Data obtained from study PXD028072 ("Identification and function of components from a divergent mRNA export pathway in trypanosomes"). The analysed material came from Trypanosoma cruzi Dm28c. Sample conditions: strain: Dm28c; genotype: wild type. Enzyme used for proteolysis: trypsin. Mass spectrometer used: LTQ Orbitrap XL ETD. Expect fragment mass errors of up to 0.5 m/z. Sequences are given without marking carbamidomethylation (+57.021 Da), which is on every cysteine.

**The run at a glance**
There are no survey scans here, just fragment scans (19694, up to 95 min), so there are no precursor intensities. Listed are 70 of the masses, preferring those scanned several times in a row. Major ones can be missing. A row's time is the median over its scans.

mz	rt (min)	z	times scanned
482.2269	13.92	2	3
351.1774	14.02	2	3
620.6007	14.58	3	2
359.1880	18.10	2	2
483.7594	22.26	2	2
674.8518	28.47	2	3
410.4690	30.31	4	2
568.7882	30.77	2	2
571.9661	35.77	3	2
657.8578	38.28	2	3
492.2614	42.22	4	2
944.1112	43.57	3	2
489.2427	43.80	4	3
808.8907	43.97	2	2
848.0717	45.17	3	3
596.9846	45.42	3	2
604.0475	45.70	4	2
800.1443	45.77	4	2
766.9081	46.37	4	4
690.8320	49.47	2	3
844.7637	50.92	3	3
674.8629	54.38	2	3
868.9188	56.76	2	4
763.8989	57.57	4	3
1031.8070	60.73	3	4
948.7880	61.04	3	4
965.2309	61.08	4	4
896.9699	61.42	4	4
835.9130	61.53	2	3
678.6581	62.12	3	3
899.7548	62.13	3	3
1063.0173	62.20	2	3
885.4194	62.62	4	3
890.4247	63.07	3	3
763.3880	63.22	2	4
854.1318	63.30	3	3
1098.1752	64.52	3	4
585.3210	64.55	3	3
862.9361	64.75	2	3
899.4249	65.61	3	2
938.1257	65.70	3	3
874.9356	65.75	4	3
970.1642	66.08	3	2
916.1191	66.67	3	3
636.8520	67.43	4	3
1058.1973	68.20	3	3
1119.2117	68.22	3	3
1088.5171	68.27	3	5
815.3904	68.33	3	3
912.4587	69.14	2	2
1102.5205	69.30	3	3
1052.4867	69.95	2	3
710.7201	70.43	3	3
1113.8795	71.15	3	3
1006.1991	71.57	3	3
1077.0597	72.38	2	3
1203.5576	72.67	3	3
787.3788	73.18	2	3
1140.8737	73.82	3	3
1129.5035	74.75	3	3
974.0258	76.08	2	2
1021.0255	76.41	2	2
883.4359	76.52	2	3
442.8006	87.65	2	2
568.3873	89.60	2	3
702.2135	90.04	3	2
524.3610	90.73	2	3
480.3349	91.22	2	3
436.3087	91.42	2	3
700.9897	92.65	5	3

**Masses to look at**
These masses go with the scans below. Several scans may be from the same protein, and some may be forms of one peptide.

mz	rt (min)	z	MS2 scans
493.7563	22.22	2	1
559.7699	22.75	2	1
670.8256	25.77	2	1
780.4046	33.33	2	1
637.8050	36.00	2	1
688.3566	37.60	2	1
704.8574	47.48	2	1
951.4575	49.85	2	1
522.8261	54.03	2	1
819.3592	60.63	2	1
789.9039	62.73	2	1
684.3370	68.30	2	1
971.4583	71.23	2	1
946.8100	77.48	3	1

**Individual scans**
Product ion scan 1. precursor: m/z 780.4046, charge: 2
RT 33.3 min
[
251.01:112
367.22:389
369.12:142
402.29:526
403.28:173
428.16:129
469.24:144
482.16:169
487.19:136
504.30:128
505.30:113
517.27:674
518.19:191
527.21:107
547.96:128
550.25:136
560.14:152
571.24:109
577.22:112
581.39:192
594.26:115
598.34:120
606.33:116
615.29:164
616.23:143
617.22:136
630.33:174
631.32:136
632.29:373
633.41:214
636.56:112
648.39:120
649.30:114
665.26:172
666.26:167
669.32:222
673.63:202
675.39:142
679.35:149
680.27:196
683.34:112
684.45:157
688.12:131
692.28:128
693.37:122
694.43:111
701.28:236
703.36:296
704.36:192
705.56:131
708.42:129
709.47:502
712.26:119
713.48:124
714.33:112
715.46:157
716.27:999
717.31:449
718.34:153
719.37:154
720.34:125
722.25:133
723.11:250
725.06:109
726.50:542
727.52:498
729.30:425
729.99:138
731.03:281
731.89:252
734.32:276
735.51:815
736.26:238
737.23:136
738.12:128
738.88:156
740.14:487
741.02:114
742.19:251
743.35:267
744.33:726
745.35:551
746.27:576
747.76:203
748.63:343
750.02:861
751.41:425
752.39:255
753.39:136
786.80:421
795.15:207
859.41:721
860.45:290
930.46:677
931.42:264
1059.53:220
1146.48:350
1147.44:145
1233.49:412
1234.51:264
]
Sequence: AAALSSEAVGADDKVR (99%)
Ion assignments:
- y3, 402.29
- y3 M+1, 403.28
- y4, 517.27
- y4 M+1, 518.19
- y5-NH3, 615.29
- b7, 630.33
- y5, 632.29
- b8-H2O, 683.34
- b8, 701.28
- y6, 703.36
- y14++, 709.47
- y7-NH3, 743.35
- y8, 859.41
- y8 M+1, 860.45
- y9, 930.46
- y9 M+1, 931.42
- y10, 1059.53
- y11, 1146.48
- y11 M+1, 1147.44
- y12, 1233.49
- y12 M+1, 1234.51

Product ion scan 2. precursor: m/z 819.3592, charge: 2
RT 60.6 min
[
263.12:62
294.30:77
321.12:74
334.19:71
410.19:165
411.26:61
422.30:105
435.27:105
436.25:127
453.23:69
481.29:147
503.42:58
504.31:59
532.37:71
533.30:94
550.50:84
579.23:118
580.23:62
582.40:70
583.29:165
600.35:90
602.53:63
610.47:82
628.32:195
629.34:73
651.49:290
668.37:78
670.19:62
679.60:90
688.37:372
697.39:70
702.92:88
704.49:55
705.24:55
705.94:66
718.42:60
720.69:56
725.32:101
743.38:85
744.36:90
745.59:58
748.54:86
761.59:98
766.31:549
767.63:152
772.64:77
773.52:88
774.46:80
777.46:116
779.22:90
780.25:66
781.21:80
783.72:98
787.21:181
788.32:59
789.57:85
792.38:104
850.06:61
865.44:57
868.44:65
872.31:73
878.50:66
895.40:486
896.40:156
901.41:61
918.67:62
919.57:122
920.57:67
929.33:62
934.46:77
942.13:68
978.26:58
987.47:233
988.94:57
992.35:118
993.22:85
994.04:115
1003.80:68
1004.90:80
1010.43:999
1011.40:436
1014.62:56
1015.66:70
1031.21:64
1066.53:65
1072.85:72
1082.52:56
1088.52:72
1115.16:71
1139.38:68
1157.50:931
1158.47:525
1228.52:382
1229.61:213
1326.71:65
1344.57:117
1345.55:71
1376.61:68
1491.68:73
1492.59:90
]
Sequence: FDFAFDEDTQQFK (99%)
Ion assignments:
- b2, 263.12
- y2, 294.30
- b3, 410.19
- b3 M+1, 411.26
- y3, 422.30
- a4, 453.23
- b4, 481.29
- y4-H2O, 532.37
- y4-NH3, 533.30
- y4, 550.50
- y9++, 579.23
- a5, 600.35
- b5, 628.32
- b5 M+1, 629.34
- y5, 651.49
- y11++, 688.37
- b6-H2O, 725.32
- b6, 743.38
- y6, 766.31
- b7, 872.31
- y7-NH3, 878.50
- y7, 895.40
- y7 M+1, 896.40
- b8, 987.47
- y8, 1010.43
- y8 M+1, 1011.40
- b9, 1088.52
- y9, 1157.50
- y9 M+1, 1158.47
- y10, 1228.52
- y10 M+1, 1229.61
- b11, 1344.57
- b11 M+1, 1345.55
- b12, 1491.68

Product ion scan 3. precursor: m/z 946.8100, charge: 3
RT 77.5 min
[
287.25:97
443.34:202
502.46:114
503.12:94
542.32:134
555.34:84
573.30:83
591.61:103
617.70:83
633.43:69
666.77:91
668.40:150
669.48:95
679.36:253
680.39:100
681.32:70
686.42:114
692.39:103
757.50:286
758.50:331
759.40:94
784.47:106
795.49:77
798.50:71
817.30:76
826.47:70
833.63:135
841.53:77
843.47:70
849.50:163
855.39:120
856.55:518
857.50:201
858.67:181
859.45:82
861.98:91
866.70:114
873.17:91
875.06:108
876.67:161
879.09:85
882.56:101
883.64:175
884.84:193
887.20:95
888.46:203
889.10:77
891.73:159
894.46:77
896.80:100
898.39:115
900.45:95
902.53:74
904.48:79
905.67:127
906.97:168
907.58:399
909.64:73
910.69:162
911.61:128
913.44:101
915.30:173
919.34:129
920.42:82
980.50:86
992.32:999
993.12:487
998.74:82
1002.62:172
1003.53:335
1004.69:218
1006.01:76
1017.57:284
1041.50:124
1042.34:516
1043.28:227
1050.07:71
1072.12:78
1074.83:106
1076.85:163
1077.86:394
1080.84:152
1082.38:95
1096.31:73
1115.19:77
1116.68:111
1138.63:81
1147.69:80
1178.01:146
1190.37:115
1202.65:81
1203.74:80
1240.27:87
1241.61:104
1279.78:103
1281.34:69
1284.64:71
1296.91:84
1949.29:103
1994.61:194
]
Sequence: [Acetyl]-TTLQSLAVPFGCVQGYAPGGIPAYSNK (90%)
Ion assignments:
- y10++, 502.46
- b5-H2O, 555.34
- b5, 573.30
- b6-H2O, 668.40
- y6, 679.36
- y6 M+1, 680.39
- b6, 686.42
- b7, 757.50
- y16++, 841.53
- y8, 849.50
- b8, 856.55
- b8 M+1, 857.50
- y9-H2O, 888.46
- b17-H2O++, 909.64
- y19++, 992.32
- y10, 1003.53
- y10 M+1, 1004.69
- y20++, 1041.50
- b21++, 1080.84
- y24++, 1241.61

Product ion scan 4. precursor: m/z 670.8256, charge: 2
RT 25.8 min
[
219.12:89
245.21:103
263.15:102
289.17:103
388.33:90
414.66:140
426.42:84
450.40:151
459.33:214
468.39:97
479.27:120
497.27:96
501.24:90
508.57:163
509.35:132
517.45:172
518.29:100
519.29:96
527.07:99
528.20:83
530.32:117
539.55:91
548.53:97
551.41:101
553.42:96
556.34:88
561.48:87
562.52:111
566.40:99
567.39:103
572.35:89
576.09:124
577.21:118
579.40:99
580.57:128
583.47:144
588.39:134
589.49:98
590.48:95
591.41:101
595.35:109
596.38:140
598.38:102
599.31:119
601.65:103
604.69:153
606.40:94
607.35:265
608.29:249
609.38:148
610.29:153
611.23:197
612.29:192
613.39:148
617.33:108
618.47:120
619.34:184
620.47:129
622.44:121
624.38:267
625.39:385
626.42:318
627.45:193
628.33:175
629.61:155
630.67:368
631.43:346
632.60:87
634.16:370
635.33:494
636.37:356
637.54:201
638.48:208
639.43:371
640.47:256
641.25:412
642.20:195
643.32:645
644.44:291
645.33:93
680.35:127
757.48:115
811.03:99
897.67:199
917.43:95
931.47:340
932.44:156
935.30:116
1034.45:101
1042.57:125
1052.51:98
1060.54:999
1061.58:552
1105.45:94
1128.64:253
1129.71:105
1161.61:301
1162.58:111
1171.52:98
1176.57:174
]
Sequence: unassigned

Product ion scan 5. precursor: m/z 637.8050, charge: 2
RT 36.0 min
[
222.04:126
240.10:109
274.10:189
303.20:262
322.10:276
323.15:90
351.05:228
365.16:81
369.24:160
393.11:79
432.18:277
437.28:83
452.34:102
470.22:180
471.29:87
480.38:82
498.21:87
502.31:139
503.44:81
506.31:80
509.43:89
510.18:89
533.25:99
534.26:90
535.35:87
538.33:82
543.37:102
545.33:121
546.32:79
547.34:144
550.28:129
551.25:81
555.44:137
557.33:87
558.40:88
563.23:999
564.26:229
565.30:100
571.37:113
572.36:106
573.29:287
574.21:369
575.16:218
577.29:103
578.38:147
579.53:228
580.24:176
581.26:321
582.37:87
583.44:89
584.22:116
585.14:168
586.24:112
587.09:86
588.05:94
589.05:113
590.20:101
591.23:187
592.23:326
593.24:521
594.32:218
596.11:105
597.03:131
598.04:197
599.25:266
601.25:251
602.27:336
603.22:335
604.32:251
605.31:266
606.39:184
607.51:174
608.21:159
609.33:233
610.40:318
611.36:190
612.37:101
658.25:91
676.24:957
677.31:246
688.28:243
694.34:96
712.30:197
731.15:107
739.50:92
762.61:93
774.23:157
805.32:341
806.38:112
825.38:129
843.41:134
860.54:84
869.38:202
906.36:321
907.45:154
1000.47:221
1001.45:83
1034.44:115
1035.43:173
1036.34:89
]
Sequence: [Gln->pyro-Glu]-QKETELMEQR (99%)
Ion assignments:
- b2-H2O, 222.04
- b2, 240.10
- y2, 303.20
- b3-H2O, 351.05
- b3, 369.24
- y3, 432.18
- b4, 470.22
- y4, 563.23
- y4 M+1, 564.26
- b5-H2O, 581.26
- b5, 599.25
- y5, 676.24
- y5 M+1, 677.31
- b6-H2O, 694.34
- b6, 712.30
- y6, 805.32
- y6 M+1, 806.38
- b7-H2O, 825.38
- b7, 843.41
- y7, 906.36
- y7 M+1, 907.45
- y8, 1035.43
- y8 M+1, 1036.34

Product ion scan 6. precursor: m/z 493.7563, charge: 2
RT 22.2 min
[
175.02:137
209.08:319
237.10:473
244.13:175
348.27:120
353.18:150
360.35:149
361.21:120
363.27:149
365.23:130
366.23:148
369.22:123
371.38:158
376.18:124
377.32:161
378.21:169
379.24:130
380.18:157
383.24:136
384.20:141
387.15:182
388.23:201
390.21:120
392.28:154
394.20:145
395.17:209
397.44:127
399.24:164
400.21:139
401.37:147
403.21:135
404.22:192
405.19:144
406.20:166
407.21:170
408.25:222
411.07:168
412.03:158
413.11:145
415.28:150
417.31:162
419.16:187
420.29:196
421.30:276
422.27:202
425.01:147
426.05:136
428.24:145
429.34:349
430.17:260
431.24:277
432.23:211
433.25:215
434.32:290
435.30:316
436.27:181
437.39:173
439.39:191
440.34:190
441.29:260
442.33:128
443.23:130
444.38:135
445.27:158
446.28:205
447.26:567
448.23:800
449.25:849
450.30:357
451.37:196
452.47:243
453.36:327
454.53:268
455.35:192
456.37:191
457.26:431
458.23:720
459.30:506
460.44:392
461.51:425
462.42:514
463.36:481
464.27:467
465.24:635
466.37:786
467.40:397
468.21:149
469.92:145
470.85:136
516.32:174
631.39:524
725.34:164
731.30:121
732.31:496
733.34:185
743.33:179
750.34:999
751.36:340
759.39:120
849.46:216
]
Sequence: HVGQYGTPK (90%)
Ion assignments:
- a2, 209.08
- b2, 237.10
- y2, 244.13
- b4-H2O, 404.22
- b7-H2O, 725.34
- b7, 743.33
- y7, 750.34
- y7 M+1, 751.36
- y8, 849.46

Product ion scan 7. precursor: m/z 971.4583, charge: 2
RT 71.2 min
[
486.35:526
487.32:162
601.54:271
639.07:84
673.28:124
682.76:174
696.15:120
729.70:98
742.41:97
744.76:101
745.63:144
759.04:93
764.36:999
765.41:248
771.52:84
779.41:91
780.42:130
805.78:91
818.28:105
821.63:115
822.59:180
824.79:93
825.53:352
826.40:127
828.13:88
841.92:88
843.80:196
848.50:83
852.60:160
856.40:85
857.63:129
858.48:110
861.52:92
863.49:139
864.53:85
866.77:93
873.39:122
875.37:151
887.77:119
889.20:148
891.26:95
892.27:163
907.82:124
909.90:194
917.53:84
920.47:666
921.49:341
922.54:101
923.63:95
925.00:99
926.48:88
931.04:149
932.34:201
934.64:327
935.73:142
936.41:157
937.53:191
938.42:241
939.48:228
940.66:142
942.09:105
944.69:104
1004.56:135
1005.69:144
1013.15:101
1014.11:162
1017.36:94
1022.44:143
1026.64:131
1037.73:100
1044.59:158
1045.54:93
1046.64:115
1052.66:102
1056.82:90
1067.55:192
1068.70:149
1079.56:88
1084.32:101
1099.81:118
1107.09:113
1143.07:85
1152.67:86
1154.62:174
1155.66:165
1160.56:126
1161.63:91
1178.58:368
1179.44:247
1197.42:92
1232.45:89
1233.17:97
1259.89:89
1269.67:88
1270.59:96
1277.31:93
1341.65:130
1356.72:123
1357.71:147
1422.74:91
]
Sequence: DLEDLSDSFGVYDPTLR (99%)
Ion assignments:
- y4, 486.35
- y4 M+1, 487.32
- b6, 673.28
- y6, 764.36
- y6 M+1, 765.41
- y15++, 857.63
- y7, 863.49
- y7 M+1, 864.53
- b8, 875.37
- y8, 920.47
- y8 M+1, 921.49
- b9, 1022.44
- y9, 1067.55
- y9 M+1, 1068.70
- b10, 1079.56
- y10, 1154.62
- b11-H2O, 1160.56
- b11-H2O M+1, 1161.63
- b11, 1178.58
- b11 M+1, 1179.44
- y11, 1269.67
- b12, 1341.65
- y12, 1356.72

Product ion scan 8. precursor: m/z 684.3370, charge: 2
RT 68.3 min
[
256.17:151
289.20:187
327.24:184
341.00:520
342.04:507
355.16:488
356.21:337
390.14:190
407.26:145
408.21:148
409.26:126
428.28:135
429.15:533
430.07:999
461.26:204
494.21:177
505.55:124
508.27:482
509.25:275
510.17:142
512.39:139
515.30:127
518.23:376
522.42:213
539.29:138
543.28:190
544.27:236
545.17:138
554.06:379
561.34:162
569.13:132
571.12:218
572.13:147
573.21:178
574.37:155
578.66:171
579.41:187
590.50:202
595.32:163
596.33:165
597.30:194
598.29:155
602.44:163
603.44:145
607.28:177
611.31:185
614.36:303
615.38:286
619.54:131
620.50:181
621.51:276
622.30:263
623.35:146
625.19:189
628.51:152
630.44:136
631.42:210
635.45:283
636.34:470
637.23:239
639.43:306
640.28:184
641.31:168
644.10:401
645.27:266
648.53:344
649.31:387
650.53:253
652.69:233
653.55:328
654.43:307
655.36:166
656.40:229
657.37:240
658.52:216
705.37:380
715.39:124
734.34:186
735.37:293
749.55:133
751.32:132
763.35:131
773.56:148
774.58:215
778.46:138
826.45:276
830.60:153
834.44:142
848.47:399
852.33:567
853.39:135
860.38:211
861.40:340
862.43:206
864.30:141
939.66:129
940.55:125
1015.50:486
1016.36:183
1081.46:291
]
Sequence: unknown

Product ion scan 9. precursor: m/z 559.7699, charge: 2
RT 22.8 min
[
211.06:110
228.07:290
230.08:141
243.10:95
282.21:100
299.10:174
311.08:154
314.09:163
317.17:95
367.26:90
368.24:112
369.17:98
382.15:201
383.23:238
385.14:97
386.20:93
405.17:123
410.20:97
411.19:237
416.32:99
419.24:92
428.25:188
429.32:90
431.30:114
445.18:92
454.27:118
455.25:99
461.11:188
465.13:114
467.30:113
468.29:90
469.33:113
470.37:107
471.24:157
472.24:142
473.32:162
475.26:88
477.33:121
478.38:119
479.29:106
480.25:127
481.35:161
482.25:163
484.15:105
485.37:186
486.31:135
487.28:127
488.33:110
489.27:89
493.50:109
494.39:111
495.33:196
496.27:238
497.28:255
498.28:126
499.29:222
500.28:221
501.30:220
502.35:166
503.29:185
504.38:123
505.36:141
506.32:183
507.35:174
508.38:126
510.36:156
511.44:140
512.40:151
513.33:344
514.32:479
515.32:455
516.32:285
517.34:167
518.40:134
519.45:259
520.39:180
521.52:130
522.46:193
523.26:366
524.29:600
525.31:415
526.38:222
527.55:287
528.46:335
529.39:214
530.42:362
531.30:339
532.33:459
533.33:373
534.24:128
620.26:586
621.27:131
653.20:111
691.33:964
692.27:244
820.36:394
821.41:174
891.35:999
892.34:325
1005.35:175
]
Sequence: INAEASQEEK (99%)
Ion assignments:
- b2-NH3, 211.06
- b2, 228.07
- b3-NH3, 282.21
- b3, 299.10
- y3, 405.17
- b4-H2O, 410.20
- b4-NH3, 411.19
- b4, 428.25
- b5-NH3, 482.25
- b5, 499.29
- y5, 620.26
- y5 M+1, 621.27
- y6, 691.33
- y6 M+1, 692.27
- y7, 820.36
- y7 M+1, 821.41
- y8, 891.35
- y8 M+1, 892.34
- y9, 1005.35

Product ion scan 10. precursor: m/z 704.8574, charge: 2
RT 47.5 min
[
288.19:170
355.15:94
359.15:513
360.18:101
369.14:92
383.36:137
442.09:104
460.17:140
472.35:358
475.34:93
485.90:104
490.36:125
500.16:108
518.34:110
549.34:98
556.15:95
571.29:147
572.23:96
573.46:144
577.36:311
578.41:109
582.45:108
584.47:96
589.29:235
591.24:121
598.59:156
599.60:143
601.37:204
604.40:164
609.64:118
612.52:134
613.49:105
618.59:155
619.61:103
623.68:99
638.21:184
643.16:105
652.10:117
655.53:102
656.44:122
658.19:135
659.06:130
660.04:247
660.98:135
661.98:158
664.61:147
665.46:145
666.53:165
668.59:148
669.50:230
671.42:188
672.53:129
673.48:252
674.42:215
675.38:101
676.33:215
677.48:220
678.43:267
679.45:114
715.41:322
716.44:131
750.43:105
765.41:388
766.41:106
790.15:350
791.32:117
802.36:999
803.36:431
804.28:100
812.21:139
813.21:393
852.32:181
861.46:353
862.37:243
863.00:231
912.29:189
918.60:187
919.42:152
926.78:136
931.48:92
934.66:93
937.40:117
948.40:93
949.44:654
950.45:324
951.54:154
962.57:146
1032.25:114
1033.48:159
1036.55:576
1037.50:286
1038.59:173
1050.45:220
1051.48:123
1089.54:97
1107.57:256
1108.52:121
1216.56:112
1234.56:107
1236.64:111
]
Sequence: ATEASFSNEIALR (99%)
Ion assignments:
- y2, 288.19
- b4-H2O, 355.15
- y3, 359.15
- y3 M+1, 360.18
- b5-H2O, 442.09
- b5, 460.17
- y4, 472.35
- b6-H2O, 589.29
- y5, 601.37
- y12++, 669.50
- y6, 715.41
- y6 M+1, 716.44
- y7, 802.36
- y7 M+1, 803.36
- y8-H2O, 931.48
- b9, 937.40
- y8, 949.44
- y8 M+1, 950.45
- y9, 1036.55
- y9 M+1, 1037.50
- b10, 1050.45
- b10 M+1, 1051.48
- y10-H2O, 1089.54
- y10, 1107.57
- y10 M+1, 1108.52
- b12-H2O, 1216.56
- b12, 1234.56
- y11, 1236.64

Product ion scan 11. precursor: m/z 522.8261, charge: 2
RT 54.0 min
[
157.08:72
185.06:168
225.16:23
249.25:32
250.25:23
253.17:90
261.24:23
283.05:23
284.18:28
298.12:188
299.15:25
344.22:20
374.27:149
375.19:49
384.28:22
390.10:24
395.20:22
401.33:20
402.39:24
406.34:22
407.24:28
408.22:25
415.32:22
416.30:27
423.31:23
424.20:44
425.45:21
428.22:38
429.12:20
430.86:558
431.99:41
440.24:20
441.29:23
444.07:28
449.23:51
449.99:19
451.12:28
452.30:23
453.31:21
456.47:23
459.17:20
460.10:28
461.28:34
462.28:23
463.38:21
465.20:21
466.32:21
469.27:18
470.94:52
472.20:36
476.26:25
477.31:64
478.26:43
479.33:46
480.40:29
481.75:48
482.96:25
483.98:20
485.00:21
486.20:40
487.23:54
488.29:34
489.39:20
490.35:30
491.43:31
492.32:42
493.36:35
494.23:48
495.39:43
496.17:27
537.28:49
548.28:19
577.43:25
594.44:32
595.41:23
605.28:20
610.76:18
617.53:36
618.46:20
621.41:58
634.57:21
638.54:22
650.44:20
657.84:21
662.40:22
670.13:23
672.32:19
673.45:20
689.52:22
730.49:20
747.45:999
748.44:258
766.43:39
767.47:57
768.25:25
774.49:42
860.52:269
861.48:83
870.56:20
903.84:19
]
Sequence: AILPIIYNK (99%)
Ion assignments:
- a2, 157.08
- b2, 185.06
- y2, 261.24
- b3, 298.12
- y6++, 374.27
- b4, 395.20
- y3, 424.20
- y7++, 430.86
- b5-H2O, 490.35
- y4, 537.28
- b6, 621.41
- y6, 747.45
- y6 M+1, 748.44
- b7-H2O, 766.43
- y7, 860.52
- y7 M+1, 861.48

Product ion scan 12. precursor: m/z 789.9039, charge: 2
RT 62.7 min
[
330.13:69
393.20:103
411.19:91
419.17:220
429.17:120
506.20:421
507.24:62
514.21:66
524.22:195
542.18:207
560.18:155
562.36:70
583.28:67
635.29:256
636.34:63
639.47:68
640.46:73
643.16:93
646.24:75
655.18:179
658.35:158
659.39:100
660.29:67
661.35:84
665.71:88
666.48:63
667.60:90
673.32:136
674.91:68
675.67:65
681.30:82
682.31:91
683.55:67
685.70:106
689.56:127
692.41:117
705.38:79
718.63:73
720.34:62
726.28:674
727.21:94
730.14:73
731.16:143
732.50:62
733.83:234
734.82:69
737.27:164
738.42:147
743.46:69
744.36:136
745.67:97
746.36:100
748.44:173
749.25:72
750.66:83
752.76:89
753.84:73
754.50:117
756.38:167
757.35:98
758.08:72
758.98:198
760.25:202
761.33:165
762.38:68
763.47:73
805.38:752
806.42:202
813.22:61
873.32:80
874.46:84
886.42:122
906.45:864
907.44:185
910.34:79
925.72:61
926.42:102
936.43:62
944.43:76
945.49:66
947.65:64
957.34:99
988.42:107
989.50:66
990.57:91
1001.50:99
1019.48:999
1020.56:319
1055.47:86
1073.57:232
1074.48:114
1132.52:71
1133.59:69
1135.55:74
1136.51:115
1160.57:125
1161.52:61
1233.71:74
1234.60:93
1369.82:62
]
Sequence: EDTTIITGLESPFR (99%)
Ion assignments:
- y3, 419.17
- b4-H2O, 429.17
- y4, 506.20
- y4 M+1, 507.24
- b5-H2O, 542.18
- b5, 560.18
- y5, 635.29
- y5 M+1, 636.34
- b6, 673.32
- a7, 746.36
- y6, 748.44
- y6 M+1, 749.25
- b7-H2O, 756.38
- b7-H2O M+1, 757.35
- y7, 805.38
- y7 M+1, 806.42
- y8, 906.45
- y8 M+1, 907.44
- b9-H2O, 926.42
- b9, 944.43
- y9-H2O, 1001.50
- y9, 1019.48
- y9 M+1, 1020.56
- b10-H2O, 1055.47
- b10, 1073.57
- b10 M+1, 1074.48
- b11, 1160.57
- b11 M+1, 1161.52
- y11, 1233.71

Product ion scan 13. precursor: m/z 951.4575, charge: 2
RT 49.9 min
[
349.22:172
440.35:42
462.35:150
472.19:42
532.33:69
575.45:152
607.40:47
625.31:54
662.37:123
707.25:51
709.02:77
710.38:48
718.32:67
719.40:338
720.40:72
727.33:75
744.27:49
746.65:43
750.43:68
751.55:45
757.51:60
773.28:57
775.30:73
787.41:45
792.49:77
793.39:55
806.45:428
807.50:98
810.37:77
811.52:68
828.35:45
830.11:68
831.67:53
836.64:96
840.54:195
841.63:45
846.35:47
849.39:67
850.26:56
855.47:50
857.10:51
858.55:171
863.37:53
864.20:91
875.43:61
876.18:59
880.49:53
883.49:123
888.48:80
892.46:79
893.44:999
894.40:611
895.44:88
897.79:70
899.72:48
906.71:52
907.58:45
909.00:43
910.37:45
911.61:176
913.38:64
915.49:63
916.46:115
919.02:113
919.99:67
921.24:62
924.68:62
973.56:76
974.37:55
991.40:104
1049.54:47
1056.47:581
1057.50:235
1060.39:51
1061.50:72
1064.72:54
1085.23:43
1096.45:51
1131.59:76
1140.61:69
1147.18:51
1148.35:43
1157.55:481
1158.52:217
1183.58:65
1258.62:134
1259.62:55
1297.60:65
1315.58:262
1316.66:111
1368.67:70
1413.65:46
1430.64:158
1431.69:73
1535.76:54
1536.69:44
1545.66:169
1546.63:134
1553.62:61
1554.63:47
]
Sequence: SVGLDDGTTYSSGSLISSR (99%)
Ion assignments:
- y3, 349.22
- y4, 462.35
- b5, 472.19
- y5, 575.45
- y6, 662.37
- y7, 719.40
- y7 M+1, 720.40
- b8-H2O, 727.33
- y8, 806.45
- y8 M+1, 807.50
- b9-H2O, 828.35
- b9, 846.35
- y17++, 858.55
- y9-H2O, 875.43
- y9, 893.44
- y9 M+1, 894.40
- b10-H2O, 991.40
- y10, 1056.47
- y10 M+1, 1057.50
- b11, 1096.45
- y11-NH3, 1140.61
- y11, 1157.55
- y11 M+1, 1158.52
- b12, 1183.58
- y12, 1258.62
- y12 M+1, 1259.62
- y13-H2O, 1297.60
- y13, 1315.58
- y13 M+1, 1316.66
- y14-NH3, 1413.65
- y14, 1430.64
- y14 M+1, 1431.69
- b16-H2O, 1535.76
- b16-H2O M+1, 1536.69
- y15, 1545.66
- y15 M+1, 1546.63
- b16, 1553.62
- b16 M+1, 1554.63

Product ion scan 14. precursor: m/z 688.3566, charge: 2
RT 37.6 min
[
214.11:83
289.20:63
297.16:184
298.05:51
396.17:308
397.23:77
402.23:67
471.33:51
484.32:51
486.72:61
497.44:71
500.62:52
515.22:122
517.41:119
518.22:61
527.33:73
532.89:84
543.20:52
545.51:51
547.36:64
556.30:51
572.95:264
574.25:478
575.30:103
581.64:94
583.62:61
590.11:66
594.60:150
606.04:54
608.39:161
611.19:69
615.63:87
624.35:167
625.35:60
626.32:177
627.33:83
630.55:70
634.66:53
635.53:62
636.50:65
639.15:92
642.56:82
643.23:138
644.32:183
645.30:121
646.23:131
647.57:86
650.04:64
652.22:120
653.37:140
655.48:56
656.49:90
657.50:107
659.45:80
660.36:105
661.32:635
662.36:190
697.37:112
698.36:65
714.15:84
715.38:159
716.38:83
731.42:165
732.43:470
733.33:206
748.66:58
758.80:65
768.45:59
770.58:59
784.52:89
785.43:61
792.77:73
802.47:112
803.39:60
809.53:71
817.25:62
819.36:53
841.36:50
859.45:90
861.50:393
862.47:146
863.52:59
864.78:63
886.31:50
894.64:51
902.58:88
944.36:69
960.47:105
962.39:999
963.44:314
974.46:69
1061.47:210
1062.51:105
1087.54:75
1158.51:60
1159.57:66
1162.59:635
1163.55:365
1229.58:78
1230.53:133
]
Sequence: NVTVTEASGDIAAK (99%)
Ion assignments:
- b2, 214.11
- y3, 289.20
- b3-H2O, 297.16
- b4-H2O, 396.17
- y4, 402.23
- b5, 515.22
- y5, 517.41
- y6-H2O, 556.30
- y6, 574.25
- y6 M+1, 575.30
- b6-H2O, 626.32
- b6, 644.32
- y7, 661.32
- y7 M+1, 662.36
- b7-H2O, 697.37
- b7, 715.38
- b7 M+1, 716.38
- y8, 732.43
- y8 M+1, 733.33
- b8, 802.47
- b8 M+1, 803.39
- b9-H2O, 841.36
- b9, 859.45
- y9, 861.50
- y9 M+1, 862.47
- y10-H2O, 944.36
- y10, 962.39
- y10 M+1, 963.44
- b10, 974.46
- y11, 1061.47
- y11 M+1, 1062.51
- b11, 1087.54
- b12, 1158.51
- y12, 1162.59
- y12 M+1, 1163.55
- b13, 1229.58

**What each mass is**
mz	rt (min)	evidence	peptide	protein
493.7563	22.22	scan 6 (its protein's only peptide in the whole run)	HVGQYGTPK	RNA-editing substrate-binding complex 6 protein domain-containing protein (V5B510) (rests on one peptide)
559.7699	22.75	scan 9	INAEASQEEK	EF-hand domain-containing protein (V5DJB6)
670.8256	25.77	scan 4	not assigned	-
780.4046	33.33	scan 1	AAALSSEAVGADDKVR	EF-hand domain-containing protein (V5DJB6)
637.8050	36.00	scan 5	[Gln->pyro-Glu]-QKETELMEQR	EF-hand domain-containing protein (V5DJB6)
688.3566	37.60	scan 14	NVTVTEASGDIAAK	Trypanothione synthetase (V5AYP7)
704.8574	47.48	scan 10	ATEASFSNEIALR	EF-hand domain-containing protein (V5DJB6)
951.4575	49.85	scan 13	SVGLDDGTTYSSGSLISSR	Trypanothione synthetase (V5AYP7)
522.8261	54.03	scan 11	AILPIIYNK	Trypanothione synthetase (V5AYP7)
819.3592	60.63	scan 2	FDFAFDEDTQQFK	Trypanothione synthetase (V5AYP7)
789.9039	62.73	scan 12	EDTTIITGLESPFR	Trypanothione synthetase (V5AYP7)
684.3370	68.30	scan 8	not assigned	-
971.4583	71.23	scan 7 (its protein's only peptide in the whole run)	DLEDLSDSFGVYDPTLR	Putative retrotransposon hot spot protein (RHS) (A0A2V2URB3) (rests on one peptide)
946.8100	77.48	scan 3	[Acetyl]-TTLQSLAVPFGCVQGYAPGGIPAYSNK	Trypanothione synthetase (V5AYP7)

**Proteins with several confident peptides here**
- Scans 1, 5, 9 and 10: 4 peptides of EF-hand domain-containing protein (TCDM_03738, V5DJB6). These scans cover residues 96-108, 238-247, 440-455 and 582-591 of its 645 residues.
- Scans 2, 3, 11, 12, 13 and 14: 6 peptides of Trypanothione synthetase (TCDM_05464, V5AYP7). These scans cover residues 2-28, 317-329, 354-372, 502-510, 545-558 and 602-615 of its 647 residues.